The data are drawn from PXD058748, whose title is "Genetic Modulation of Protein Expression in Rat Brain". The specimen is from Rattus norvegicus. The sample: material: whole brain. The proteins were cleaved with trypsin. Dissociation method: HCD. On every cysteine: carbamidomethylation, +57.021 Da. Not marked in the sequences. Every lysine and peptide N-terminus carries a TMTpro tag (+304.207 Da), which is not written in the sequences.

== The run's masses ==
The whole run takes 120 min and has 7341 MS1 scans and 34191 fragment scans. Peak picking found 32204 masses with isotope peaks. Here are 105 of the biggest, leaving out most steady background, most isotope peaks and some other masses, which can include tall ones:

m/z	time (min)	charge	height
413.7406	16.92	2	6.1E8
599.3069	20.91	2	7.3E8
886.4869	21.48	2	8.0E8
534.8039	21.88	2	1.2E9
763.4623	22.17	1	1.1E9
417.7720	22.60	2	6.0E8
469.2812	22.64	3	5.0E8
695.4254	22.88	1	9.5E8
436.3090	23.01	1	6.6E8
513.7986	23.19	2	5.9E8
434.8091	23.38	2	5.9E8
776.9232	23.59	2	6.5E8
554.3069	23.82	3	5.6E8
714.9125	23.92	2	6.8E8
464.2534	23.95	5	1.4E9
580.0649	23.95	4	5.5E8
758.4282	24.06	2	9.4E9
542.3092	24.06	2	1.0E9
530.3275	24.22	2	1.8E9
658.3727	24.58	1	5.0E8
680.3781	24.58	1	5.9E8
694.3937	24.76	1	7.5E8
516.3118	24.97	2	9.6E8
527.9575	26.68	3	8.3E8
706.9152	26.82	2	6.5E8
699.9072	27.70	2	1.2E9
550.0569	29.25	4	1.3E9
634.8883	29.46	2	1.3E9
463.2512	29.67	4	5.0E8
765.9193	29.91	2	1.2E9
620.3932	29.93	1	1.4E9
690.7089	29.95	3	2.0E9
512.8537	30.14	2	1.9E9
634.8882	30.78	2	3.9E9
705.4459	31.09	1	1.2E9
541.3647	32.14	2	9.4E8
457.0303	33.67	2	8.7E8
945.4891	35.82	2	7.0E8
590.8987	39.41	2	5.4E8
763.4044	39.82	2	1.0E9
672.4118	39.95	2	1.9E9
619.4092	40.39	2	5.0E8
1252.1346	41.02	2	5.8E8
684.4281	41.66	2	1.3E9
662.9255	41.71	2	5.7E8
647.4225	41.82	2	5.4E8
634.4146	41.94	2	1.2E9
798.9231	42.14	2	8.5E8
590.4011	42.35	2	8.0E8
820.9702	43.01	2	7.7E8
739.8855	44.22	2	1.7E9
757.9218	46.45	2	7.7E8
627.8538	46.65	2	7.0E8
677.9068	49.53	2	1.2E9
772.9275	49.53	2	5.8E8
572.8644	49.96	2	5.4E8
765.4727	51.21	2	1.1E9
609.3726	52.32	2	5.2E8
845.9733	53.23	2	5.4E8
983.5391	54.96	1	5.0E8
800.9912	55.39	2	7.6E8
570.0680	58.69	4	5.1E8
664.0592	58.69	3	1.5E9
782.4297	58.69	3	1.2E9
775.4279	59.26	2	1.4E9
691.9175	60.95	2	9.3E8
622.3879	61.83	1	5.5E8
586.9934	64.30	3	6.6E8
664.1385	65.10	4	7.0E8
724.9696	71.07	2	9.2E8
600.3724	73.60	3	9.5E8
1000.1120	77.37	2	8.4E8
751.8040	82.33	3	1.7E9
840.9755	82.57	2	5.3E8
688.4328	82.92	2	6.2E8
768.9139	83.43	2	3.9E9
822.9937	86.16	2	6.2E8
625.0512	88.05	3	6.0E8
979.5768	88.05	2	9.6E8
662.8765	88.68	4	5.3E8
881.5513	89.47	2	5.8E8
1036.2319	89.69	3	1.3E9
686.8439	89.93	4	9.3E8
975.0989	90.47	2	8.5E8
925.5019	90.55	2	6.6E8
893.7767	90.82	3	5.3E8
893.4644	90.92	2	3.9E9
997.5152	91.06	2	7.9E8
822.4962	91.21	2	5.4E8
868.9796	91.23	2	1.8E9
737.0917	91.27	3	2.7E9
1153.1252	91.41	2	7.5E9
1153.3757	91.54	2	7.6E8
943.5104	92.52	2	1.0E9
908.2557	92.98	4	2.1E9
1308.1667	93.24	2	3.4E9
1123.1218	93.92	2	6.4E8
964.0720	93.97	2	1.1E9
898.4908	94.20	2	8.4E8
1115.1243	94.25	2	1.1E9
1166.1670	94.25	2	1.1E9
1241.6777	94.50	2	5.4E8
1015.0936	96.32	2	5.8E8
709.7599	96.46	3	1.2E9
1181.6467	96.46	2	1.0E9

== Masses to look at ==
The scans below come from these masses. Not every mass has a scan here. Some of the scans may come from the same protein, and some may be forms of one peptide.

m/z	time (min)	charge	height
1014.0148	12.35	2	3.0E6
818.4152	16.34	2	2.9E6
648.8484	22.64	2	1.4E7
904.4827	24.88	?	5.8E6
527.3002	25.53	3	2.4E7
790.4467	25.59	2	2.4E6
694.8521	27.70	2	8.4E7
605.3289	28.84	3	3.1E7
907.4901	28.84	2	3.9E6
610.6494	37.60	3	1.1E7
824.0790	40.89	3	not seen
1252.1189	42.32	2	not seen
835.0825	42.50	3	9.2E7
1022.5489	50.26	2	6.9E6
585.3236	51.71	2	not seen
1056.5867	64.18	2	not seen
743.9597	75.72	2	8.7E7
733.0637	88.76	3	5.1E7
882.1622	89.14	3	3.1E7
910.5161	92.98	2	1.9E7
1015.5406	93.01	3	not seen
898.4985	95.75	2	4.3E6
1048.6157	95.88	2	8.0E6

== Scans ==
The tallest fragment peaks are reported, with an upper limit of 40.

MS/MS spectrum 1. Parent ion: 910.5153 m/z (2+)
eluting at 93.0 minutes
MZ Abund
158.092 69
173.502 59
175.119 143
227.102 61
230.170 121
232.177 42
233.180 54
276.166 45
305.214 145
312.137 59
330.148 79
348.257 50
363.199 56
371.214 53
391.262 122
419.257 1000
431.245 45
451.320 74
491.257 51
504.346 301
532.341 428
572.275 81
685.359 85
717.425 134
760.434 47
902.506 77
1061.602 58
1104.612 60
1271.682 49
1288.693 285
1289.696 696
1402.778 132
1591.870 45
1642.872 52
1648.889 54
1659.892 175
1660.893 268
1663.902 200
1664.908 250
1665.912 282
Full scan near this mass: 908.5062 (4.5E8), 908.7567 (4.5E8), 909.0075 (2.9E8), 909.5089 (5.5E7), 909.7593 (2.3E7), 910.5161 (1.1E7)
Fragment annotation:
158.092  y(1)-NH3
175.119  y(1)
276.166  y(2)
305.214  tag ion
312.137  internal PMT-H2O
330.148  internal PMT
363.199  y(3)
391.262  a(1)
419.257  b(1)
491.257  y(4)
504.346  a(2)
532.341  b(2)
572.275  internal PMTLE
685.359  internal PMTLEL
717.425  y(6)
760.434  b(4)
1288.693  y(11)
Candidate sequences:
1) NIPMTLELLQSTR | 99%

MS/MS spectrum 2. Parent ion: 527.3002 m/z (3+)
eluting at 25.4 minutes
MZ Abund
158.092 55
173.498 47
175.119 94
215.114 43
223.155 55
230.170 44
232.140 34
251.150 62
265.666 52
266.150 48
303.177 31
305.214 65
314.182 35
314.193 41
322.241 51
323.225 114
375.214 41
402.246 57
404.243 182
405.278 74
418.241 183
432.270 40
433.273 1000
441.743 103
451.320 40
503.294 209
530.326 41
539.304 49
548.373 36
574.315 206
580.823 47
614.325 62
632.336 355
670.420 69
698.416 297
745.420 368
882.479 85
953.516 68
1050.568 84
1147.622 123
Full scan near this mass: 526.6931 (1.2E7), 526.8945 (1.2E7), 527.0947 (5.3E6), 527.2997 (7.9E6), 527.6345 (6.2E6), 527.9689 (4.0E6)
Fragment annotation:
158.092  y(1)-NH3
175.119  y(1)
215.114  y(2)-NH3
223.155  internal HL-CO
232.140  y(2)
251.150  internal HL
266.150  internal PPA
305.214  tag ion
314.182  y(3)-NH3
402.246  y(4)
405.278  a(1)
418.241  b(5)^2+
433.273  b(1)
441.743  y(8)^2+
503.294  y(5)
530.326  b(2)
539.304  b(7)^2+
574.315  y(11)^2+
580.823  b(8)-H2O^2+
614.325  y(6)-H2O
632.336  y(6)
670.420  a(4)
698.416  b(4)
745.420  y(7)
882.479  y(8)
953.516  y(9)
1050.568  y(10)
1147.622  y(11)
Candidate sequences:
1) QPPAHLETAVGR | 99%

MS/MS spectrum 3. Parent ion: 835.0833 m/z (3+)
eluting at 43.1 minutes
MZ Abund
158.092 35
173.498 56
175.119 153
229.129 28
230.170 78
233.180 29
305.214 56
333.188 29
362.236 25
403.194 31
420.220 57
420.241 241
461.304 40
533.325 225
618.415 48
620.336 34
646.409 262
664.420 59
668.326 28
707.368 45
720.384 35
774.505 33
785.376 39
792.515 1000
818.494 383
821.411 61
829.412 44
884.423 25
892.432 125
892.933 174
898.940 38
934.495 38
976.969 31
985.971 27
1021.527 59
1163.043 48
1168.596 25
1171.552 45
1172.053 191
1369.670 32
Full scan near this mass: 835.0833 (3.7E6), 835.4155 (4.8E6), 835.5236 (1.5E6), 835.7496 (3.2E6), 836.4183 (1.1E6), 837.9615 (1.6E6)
Fragment annotation:
158.092  y(1)-NH3
175.119  y(1)
229.129  y(2)-NH3
305.214  tag ion
333.188  y(3)
362.236  b(1)
403.194  y(4)-NH3
420.220  y(4)
461.304  b(2)
620.336  y(6)
668.326  b(10)^2+
707.368  y(7)
720.384  b(5)
785.376  b(12)^2+
821.411  y(8)
829.412  parent-NH3^3+
892.432  y(16)^2+
892.933  y(16)^2+ M+1
898.940  b(14)^2+
934.495  y(9)
976.969  b(16)-H2O^2+
985.971  b(16)^2+
1021.527  y(10)
1168.596  y(11)
1369.670  y(13)
Candidate sequences:
1) GVSGDREENSFSLNSSISSAR | 99%

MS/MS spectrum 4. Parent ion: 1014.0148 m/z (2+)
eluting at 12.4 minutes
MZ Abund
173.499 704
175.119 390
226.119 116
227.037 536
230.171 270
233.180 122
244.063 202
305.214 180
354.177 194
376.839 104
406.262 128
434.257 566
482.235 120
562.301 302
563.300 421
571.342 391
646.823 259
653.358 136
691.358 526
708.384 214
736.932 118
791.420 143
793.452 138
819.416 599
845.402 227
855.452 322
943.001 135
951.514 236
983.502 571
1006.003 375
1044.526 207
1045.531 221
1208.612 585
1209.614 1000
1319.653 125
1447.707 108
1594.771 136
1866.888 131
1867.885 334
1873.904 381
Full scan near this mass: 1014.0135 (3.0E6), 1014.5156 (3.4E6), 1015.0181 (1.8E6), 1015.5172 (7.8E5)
Fragment annotation:
175.119  y(1)
305.214  tag ion
354.177  internal QQP
406.262  a(1)
434.257  b(1)
482.235  internal QQPQ
563.300  b(2)
691.358  b(3)
791.420  a(4)
819.416  b(4)
983.502  y(8)
1044.526  b(6)
1045.531  b(6) M+1
1208.612  y(10)
1319.653  y(11)-NH3
1447.707  y(12)-NH3
Candidate sequences:
1) EEQQPQPQQQQAQR | 90%

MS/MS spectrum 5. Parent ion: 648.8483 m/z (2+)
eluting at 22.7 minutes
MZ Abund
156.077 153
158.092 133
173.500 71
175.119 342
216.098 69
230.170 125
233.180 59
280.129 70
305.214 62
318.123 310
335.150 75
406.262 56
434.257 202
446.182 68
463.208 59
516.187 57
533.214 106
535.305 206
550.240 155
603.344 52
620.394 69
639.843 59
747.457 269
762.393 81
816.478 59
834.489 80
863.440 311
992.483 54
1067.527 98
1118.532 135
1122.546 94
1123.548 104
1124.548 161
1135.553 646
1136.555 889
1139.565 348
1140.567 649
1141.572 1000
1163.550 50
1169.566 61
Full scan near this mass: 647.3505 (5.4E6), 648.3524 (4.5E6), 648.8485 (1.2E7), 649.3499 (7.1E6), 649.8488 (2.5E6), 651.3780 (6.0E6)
Fragment annotation:
158.092  y(1)-NH3
175.119  y(1)
305.214  tag ion
318.123  y(2)-NH3
335.150  y(2)
406.262  a(1)
434.257  b(1)
446.182  y(3)-NH3
463.208  y(3)
533.214  y(4)-NH3
535.305  b(2)
550.240  y(4)
620.394  a(3)
639.843  parent-H2O^2+
747.457  b(4)
762.393  y(6)
816.478  b(5)-H2O
834.489  b(5)
863.440  y(7)
Candidate sequences:
1) ETLVSQCR | 99%

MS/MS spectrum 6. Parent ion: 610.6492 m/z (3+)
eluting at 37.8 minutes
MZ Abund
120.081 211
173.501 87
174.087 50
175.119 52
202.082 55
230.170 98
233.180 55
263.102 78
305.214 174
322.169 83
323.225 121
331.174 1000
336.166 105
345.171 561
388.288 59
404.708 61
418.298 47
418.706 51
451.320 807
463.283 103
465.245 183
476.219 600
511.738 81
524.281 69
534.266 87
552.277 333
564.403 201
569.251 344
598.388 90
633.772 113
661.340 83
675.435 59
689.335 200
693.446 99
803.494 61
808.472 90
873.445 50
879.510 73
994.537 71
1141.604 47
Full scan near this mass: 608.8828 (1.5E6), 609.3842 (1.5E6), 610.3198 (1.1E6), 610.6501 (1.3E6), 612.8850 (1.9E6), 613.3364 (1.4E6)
Fragment annotation:
120.081  imm(F)
263.102  internal FD
305.214  tag ion
336.166  b(3)-H2O^2+
345.171  b(3)^2+
418.706  b(4)^2+
451.320  y(1)
465.245  b(1)
476.219  b(5)^2+
511.738  b(6)^2+
524.281  a(2)
534.266  b(2)-H2O
552.277  b(2)
564.403  y(2)
569.251  b(7)^2+
633.772  b(8)^2+
661.340  a(3)
675.435  y(3)-H2O
689.335  b(3)
693.446  y(3)
808.472  y(4)
879.510  y(5)
994.537  y(6)
1141.604  y(7)
Candidate sequences:
1) CSHFDADEIK | 99%

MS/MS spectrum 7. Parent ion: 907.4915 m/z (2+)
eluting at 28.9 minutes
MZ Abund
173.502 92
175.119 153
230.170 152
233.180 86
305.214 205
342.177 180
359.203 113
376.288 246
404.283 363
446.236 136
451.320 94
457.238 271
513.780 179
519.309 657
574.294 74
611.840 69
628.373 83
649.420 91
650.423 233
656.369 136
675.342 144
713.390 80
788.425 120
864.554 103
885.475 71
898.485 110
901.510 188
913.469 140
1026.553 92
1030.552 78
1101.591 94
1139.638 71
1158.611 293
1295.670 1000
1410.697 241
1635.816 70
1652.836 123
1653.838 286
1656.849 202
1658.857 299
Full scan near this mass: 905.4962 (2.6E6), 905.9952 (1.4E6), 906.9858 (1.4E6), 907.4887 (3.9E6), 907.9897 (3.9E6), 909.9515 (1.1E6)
Fragment annotation:
175.119  y(1)
305.214  tag ion
342.177  y(3)-NH3
359.203  y(3)
376.288  a(1)
404.283  b(1)
446.236  y(4)
513.780  b(7)^2+
519.309  b(2)
574.294  y(5)
611.840  b(9)-H2O^2+
628.373  a(3)
656.369  b(3)
675.342  y(6)
713.390  b(4)
788.425  y(7)
885.475  a(6)
898.485  parent-H2O^2+
901.510  y(8)
913.469  b(6)
1026.553  b(7)
1030.552  y(9)
1101.591  y(10)
1139.638  b(8)
1158.611  y(11)
1295.670  y(12)
1410.697  y(13)
Candidate sequences:
1) VDHGAEIITQSPSR | 99%

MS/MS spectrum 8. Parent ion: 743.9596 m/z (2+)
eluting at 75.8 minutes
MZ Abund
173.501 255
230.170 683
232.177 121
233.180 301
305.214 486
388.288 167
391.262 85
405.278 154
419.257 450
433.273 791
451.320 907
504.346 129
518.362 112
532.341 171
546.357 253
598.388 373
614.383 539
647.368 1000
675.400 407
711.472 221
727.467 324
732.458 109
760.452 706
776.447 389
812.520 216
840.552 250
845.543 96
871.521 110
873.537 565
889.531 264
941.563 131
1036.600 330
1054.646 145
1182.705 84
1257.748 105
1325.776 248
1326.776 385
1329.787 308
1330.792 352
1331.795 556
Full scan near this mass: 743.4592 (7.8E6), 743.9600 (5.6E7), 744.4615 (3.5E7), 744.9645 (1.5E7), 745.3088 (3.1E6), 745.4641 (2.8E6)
Fragment annotation:
305.214  tag ion
391.262  a(1)
419.257  b(1)
451.320  y(1)
504.346  a(2)
532.341  b(2)
614.383  y(2)
647.368  b(3)
727.467  y(3)
732.458  a(4)
760.452  b(4)
840.552  y(4)
845.543  a(5)
873.537  b(5)
1036.600  b(6)
Candidate sequences:
1) NLDLLYK | 99%

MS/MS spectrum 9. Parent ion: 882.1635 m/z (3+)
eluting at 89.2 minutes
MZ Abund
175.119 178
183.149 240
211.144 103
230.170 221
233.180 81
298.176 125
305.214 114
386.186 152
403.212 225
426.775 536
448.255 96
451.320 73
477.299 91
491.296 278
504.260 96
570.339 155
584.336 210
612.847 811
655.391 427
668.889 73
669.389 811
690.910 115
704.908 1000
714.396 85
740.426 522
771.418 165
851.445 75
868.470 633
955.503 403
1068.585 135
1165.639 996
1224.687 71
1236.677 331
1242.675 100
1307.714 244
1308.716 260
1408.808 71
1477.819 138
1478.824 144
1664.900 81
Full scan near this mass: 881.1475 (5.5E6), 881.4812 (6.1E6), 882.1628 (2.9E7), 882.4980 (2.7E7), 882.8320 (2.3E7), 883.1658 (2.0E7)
Fragment annotation:
175.119  y(1)
183.149  internal PI-CO
211.144  internal PI
298.176  internal PIS
305.214  tag ion
386.186  y(3)-NH3
403.212  y(3)
426.775  b(2)^2+
491.296  b(3)^2+
504.260  y(4)
584.336  b(4)^2+
612.847  b(5)^2+
669.389  b(6)^2+
704.908  b(7)^2+
714.396  y(6)
740.426  b(8)^2+
771.418  y(7)
851.445  y(8)-NH3
868.470  y(8)
955.503  y(9)
1068.585  y(10)
1165.639  y(11)
1224.687  b(5)
1236.677  y(12)
1307.714  y(13)
1308.716  y(13) M+1
1408.808  b(7)
1477.819  y(15)
1478.824  y(15) M+1
Candidate sequences:
1) KDEWGLAAPISPGPLTPMR | 99%

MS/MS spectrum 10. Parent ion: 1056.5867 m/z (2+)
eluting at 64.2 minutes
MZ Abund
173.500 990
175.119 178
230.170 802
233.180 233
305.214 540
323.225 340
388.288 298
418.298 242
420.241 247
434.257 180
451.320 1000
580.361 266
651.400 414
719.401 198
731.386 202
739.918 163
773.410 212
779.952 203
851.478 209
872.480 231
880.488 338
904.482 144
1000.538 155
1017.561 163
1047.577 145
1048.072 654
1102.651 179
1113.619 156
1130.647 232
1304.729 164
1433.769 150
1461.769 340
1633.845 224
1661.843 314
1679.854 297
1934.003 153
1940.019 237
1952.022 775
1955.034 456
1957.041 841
Fragment annotation:
305.214  tag ion
434.257  b(1)
451.320  y(1)
580.361  y(2)
651.400  y(3)
719.401  b(3)
731.386  b(10)^2+
773.410  b(4)-NH3
851.478  y(5)
872.480  b(5)-NH3
1000.538  b(6)-NH3
1017.561  b(6)
1047.577  parent-H2O^2+
1048.072  parent-NH3^2+
1102.651  a(7)
1113.619  b(7)-NH3
1130.647  b(7)
1304.729  y(9)-H2O
1433.769  a(10)
1461.769  b(10)
1633.845  a(12)
1661.843  b(12)
Candidate sequences:
1) EREAVQLMAEAEK | 99%

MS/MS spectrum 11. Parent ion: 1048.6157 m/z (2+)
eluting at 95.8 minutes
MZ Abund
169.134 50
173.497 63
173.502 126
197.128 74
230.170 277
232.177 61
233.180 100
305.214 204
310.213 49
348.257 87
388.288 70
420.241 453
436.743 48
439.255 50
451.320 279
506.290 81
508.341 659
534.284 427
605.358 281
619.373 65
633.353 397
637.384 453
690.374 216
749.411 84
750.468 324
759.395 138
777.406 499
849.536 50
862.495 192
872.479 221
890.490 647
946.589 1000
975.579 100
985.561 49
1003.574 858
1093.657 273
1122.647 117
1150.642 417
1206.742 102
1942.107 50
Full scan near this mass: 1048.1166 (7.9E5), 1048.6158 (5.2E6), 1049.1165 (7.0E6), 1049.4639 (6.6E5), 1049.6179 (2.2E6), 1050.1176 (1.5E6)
Fragment annotation:
169.134  internal PV-CO
197.128  internal PV
305.214  tag ion
310.213  internal PVI
420.241  b(1)
439.255  internal PVIE
451.320  y(1)
506.290  a(2)
508.341  y(2)
534.284  b(2)
605.358  a(3)
619.373  y(3)-H2O
633.353  b(3)
637.384  y(3)
690.374  b(4)
749.411  a(5)
750.468  y(4)
759.395  b(5)-H2O
777.406  b(5)
849.536  y(5)
862.495  a(6)
872.479  b(6)-H2O
890.490  b(6)
946.589  y(6)
975.579  a(7)
985.561  b(7)-H2O
1003.574  b(7)
1093.657  y(7)
1122.647  a(8)
1150.642  b(8)
1206.742  y(8)
Candidate sequences:
1) DNVGSLLFPVIEGK | 99%

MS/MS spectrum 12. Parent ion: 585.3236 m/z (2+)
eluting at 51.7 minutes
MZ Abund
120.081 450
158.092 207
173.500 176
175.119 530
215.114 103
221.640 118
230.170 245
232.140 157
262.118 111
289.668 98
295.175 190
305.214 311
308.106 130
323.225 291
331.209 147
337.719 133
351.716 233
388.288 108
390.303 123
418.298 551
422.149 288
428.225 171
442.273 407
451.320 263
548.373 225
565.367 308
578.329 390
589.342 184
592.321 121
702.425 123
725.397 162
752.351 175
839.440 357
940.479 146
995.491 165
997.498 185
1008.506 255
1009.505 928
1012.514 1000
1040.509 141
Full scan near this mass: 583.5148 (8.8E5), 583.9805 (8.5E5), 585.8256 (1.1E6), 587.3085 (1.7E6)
Fragment annotation:
120.081  imm(F)
158.092  y(1)-NH3
175.119  y(1)
215.114  y(2)-NH3
232.140  y(2)
305.214  tag ion
331.209  y(3)
390.303  a(1)
418.298  b(1)
422.149  internal CFN
428.225  y(4)-NH3
578.329  b(2)
592.321  y(5)
725.397  b(3)
752.351  y(6)
839.440  b(4)
Candidate sequences:
1) LCFNVGR | 99%

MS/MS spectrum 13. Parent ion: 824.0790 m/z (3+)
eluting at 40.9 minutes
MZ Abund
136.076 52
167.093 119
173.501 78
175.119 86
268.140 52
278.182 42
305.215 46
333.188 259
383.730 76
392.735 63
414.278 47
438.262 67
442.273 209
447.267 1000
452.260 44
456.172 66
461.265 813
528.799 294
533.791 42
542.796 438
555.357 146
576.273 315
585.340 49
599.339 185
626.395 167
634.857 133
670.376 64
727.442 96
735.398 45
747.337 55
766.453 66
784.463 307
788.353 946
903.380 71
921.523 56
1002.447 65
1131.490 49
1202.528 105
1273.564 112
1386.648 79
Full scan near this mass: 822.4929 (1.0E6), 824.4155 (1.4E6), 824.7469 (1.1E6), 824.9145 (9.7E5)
Fragment annotation:
136.076  imm(Y)
175.119  y(1)
278.182  b(2)^2+
305.215  tag ion
333.188  y(3)
383.730  b(5)-H2O^2+
392.735  b(5)^2+
414.278  a(1)
442.273  b(1)
452.260  b(6)-H2O^2+
456.172  internal DPDQ
461.265  b(6)^2+
533.791  b(7)-H2O^2+
542.796  b(7)^2+
555.357  b(2)
576.273  y(5)
599.339  b(8)^2+
626.395  b(3)
634.857  b(9)^2+
670.376  b(10)^2+
727.442  b(4)
766.453  b(5)-H2O
784.463  b(5)
788.353  y(7)
903.380  y(8)
921.523  b(6)
1002.447  y(9)
1131.490  y(10)
1202.528  y(11)
1273.564  y(12)
1386.648  y(13)
Candidate sequences:
1) HLATGHYLAAEVDPDQDASR | 99%

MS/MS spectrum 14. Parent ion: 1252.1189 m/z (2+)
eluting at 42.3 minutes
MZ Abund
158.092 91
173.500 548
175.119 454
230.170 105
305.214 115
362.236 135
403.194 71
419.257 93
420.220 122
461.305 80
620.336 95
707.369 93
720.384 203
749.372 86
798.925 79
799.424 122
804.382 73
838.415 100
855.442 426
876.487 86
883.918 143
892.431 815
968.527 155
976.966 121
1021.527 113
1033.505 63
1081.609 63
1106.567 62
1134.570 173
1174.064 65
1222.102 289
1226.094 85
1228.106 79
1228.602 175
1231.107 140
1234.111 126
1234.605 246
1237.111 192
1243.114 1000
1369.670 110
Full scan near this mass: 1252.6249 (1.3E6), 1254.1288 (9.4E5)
Same neutral mass as scan 3, at another charge. Recurring here: scan 3's b(5), y(1), y(4), y(6), y(7), y(10), y(13) and y(16)^2+.
Fragment annotation:
158.092  y(1)-NH3
175.119  y(1)
305.214  tag ion
362.236  b(1)
403.194  y(4)-NH3
420.220  y(4)
461.305  b(2)
620.336  y(6)
707.369  y(7)
720.384  b(5)
804.382  y(8)-NH3
876.487  b(6)
883.918  y(16)-NH3^2+
892.431  y(16)^2+
976.966  b(16)-H2O^2+
1021.527  y(10)
1033.505  b(17)-H2O^2+
1134.570  b(8)
1243.114  parent-H2O^2+
1369.670  y(13)
Candidate sequences:
1) GVSGDREENSFSLNSSISSAR | 99%

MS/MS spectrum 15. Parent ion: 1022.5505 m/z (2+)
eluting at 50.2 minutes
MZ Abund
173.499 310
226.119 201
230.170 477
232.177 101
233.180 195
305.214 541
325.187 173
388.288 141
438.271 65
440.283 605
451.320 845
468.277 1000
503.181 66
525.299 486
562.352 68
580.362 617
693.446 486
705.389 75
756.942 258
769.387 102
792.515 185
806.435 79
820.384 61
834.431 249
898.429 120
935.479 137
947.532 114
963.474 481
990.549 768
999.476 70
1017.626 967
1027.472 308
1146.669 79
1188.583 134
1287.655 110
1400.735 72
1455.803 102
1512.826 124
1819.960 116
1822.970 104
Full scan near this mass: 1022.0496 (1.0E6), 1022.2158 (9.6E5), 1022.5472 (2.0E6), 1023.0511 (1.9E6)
Fragment annotation:
226.119  internal PQ
305.214  tag ion
325.187  internal PQV
438.271  internal PQVI
440.283  a(1)
451.320  y(1)
468.277  b(1)
503.181  internal PM(+15.99)EE
525.299  b(2)
562.352  y(2)-H2O
580.362  y(2)
693.446  y(3)
705.389  b(4)-CH4SO
769.387  b(4)
792.515  y(4)
834.431  b(5)-CH4SO
898.429  b(5)
963.474  b(6)-CH4SO
990.549  parent-CH4SO^2+
999.476  a(6)
1017.626  y(6)
1027.472  b(6)
1146.669  y(7)
1188.583  b(8)-CH4SO
1287.655  b(9)-CH4SO
1400.735  b(10)-CH4SO
1455.803  y(10)-CH4SO
1512.826  y(11)-CH4SO
Candidate sequences:
1) YGPM(+15.99)EEPQVIEK | 99%

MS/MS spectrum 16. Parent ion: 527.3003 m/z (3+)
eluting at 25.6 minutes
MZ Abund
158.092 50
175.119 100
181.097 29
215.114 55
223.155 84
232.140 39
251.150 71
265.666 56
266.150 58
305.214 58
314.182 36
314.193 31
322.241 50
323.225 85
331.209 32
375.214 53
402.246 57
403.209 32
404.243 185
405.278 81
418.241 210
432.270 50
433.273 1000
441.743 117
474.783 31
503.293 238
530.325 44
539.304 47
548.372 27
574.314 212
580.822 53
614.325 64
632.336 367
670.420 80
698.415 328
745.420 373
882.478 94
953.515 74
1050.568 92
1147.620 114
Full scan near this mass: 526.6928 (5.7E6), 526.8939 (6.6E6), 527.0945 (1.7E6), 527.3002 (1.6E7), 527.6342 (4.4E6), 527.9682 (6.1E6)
The same precursor as scan 2 and at about the same time. Shared peaks include scan 2's y(6), y(7), y(8), y(8)^2+, y(9), y(10), y(11) and y(11)^2+.
Fragment annotation:
158.092  y(1)-NH3
175.119  y(1)
215.114  y(2)-NH3
223.155  internal HL-CO
232.140  y(2)
251.150  internal HL
266.150  internal PPA
305.214  tag ion
314.182  y(3)-NH3
331.209  y(3)
402.246  y(4)
403.209  internal PPAH
405.278  a(1)
418.241  b(5)^2+
433.273  b(1)
441.743  y(8)^2+
474.783  b(6)^2+
503.293  y(5)
530.325  b(2)
539.304  b(7)^2+
574.314  y(11)^2+
580.822  b(8)-H2O^2+
614.325  y(6)-H2O
632.336  y(6)
670.420  a(4)
698.415  b(4)
745.420  y(7)
882.478  y(8)
953.515  y(9)
1050.568  y(10)
1147.620  y(11)
Candidate sequences:
1) QPPAHLETAVGR | 99%

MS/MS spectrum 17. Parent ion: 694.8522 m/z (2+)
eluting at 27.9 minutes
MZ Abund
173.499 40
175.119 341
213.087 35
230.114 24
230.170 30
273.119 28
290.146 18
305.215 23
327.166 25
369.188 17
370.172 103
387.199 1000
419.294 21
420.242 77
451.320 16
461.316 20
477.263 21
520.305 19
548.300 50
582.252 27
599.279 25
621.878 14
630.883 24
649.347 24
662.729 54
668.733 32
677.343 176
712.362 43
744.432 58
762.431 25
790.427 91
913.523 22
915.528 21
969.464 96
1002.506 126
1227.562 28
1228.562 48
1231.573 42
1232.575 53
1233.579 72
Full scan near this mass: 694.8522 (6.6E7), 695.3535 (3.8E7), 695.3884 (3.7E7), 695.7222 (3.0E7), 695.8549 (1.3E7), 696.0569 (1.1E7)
Fragment annotation:
175.119  y(1)
213.087  internal PD
273.119  y(2)-NH3
290.146  y(2)
305.215  tag ion
369.188  y(3)-H2O
370.172  y(3)-NH3
387.199  y(3)
420.242  b(1)
477.263  b(2)
520.305  a(3)
548.300  b(3)
582.252  y(5)-NH3
599.279  y(5)
649.347  a(4)
677.343  b(4)
712.362  y(6)
762.431  a(5)
790.427  b(5)
969.464  y(9)
1002.506  b(7)
Candidate sequences:
1) DGAELPDPDR | 99%

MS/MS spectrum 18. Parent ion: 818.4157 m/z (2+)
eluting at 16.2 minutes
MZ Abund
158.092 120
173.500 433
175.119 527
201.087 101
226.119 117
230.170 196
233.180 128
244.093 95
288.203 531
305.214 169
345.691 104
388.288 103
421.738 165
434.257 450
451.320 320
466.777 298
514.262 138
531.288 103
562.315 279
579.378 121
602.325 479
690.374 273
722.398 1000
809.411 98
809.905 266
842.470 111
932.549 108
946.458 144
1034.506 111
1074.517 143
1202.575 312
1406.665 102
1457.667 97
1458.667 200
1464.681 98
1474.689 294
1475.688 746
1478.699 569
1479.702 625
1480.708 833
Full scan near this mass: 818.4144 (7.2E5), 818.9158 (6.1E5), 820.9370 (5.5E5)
Fragment annotation:
158.092  y(1)-NH3
175.119  y(1)
288.203  y(2)
305.214  tag ion
434.257  b(1)
514.262  y(4)-NH3
531.288  y(4)
562.315  b(2)
602.325  y(5)
690.374  b(3)
809.411  parent-H2O^2+
809.905  parent-NH3^2+
946.458  y(8)
1034.506  b(6)
1074.517  y(9)
1202.575  y(10)
Candidate sequences:
1) EQQQSEANELR | 99%

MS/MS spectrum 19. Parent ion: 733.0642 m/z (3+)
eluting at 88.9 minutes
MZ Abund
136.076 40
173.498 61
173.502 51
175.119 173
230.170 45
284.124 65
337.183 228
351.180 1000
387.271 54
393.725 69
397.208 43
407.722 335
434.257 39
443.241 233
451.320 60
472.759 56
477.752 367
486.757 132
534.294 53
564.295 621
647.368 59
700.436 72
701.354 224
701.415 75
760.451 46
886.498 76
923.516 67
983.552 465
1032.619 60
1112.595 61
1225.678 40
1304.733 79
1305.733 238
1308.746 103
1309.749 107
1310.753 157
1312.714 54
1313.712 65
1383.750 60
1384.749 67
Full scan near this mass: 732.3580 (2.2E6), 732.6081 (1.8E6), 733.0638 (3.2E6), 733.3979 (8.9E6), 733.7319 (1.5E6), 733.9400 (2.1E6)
Fragment annotation:
175.119  y(1)
284.124  internal EPG
351.180  b(4)^2+
387.271  y(3)
397.208  internal LEPG
407.722  b(5)^2+
443.241  b(6)^2+
477.752  b(7)-H2O^2+
486.757  b(7)^2+
534.294  b(8)-H2O^2+
564.295  b(3)
700.436  y(6)
701.354  b(4)
886.498  y(8)
983.552  y(9)
1112.595  y(10)
1225.678  y(11)
1312.714  y(12)
1313.712  y(12) M+1
1383.750  y(13)
1384.749  y(13) M+1
Candidate sequences:
1) GSDHLASLEPGELAELVR | 99%

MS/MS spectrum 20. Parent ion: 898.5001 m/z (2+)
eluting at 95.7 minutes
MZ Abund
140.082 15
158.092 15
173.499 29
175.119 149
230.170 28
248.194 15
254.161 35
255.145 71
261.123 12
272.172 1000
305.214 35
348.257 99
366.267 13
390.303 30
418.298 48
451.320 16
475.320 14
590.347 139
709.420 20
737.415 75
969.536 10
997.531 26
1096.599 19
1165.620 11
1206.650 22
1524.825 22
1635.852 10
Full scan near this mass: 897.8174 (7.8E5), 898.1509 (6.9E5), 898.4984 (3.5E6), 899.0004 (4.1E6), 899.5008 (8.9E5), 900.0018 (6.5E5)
Fragment annotation:
158.092  y(1)-NH3
175.119  y(1)
254.161  y(2)-H2O
255.145  y(2)-NH3
261.123  internal PY
272.172  y(2)
305.214  tag ion
390.303  a(1)
418.298  b(1)
475.320  b(2)
590.347  b(3)
709.420  a(4)
737.415  b(4)
969.536  a(6)
997.531  b(6)
1096.599  b(7)
1165.620  b(8)-H2O
1206.650  y(10)
1524.825  b(11)
Candidate sequences:
1) LGDFPYVSILDPR | 99%

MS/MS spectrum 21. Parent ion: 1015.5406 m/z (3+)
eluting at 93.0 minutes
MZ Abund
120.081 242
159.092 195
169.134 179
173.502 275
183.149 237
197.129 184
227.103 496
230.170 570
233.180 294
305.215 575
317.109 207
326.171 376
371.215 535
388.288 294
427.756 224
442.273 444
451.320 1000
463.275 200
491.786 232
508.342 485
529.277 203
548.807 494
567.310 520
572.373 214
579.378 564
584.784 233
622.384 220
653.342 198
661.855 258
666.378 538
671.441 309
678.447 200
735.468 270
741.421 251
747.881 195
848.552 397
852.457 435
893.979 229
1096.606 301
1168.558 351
Fragment annotation:
120.081  imm(F)
159.092  imm(W)
305.215  tag ion
317.109  internal SND
451.320  y(1)
508.342  y(2)
567.310  b(2)
579.378  y(3)
666.378  b(3)
678.447  y(4)
735.468  y(5)
848.552  y(6)
852.457  b(4)
1168.558  b(7)
Candidate sequences:
1) FDVWSNDVNLANLM(+15.99)EQLGVAGK | 90%

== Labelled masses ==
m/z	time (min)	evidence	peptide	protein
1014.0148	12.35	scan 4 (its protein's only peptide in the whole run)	EEQQPQPQQQQAQR	Rad21 (rests on one peptide)
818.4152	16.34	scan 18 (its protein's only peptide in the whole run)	EQQQSEANELR	Gkap1 (rests on one peptide)
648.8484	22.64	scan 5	ETLVSQCR	Anln
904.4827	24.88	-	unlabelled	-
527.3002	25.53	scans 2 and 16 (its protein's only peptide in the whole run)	QPPAHLETAVGR	Mrps31 (rests on one peptide)
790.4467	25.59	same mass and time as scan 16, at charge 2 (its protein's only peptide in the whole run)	QPPAHLETAVGR	Mrps31 (rests on one peptide)
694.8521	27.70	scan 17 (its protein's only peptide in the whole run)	DGAELPDPDR	Cadm2 (rests on one peptide)
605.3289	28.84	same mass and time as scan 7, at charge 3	VDHGAEIITQSPSR	Map2
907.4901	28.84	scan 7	VDHGAEIITQSPSR	Map2
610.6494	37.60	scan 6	CSHFDADEIK	Ppp3r1
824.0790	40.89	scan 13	HLATGHYLAAEVDPDQDASR	a variant or close relative of Itpr1
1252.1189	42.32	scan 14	GVSGDREENSFSLNSSISSAR	Map2
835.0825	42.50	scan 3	GVSGDREENSFSLNSSISSAR	Map2
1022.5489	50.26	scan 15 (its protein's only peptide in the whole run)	YGPM(+15.99)EEPQVIEK	Gpx4 (rests on one peptide)
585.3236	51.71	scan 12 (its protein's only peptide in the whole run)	LCFNVGR	Wdr20 (rests on one peptide)
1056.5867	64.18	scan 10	EREAVQLMAEAEK	Napb
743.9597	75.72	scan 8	NLDLLYK	Dync1li2
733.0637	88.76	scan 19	GSDHLASLEPGELAELVR	N-acetylneuraminic acid synthase (Sialic acid synthase) (Predicted), isoform CRA_b (A6IJC3)
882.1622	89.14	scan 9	KDEWGLAAPISPGPLTPMR	Map2
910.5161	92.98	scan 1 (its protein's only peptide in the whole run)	NIPMTLELLQSTR	Tcea1 (rests on one peptide)
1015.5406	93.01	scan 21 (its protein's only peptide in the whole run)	FDVWSNDVNLANLM(+15.99)EQLGVAGK	Adcy9 (rests on one peptide)
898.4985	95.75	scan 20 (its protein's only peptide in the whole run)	LGDFPYVSILDPR	Ubxn7 (rests on one peptide)
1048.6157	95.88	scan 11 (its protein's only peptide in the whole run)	DNVGSLLFPVIEGK	Pigg (rests on one peptide)

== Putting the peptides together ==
- Scans 3, 7, 9 and 14: 3 peptides of Microtubule-associated protein 2 (Map2, P15146). These scans cover residues 275-293, 1560-1580 and 1806-1819 of its 1861 residues.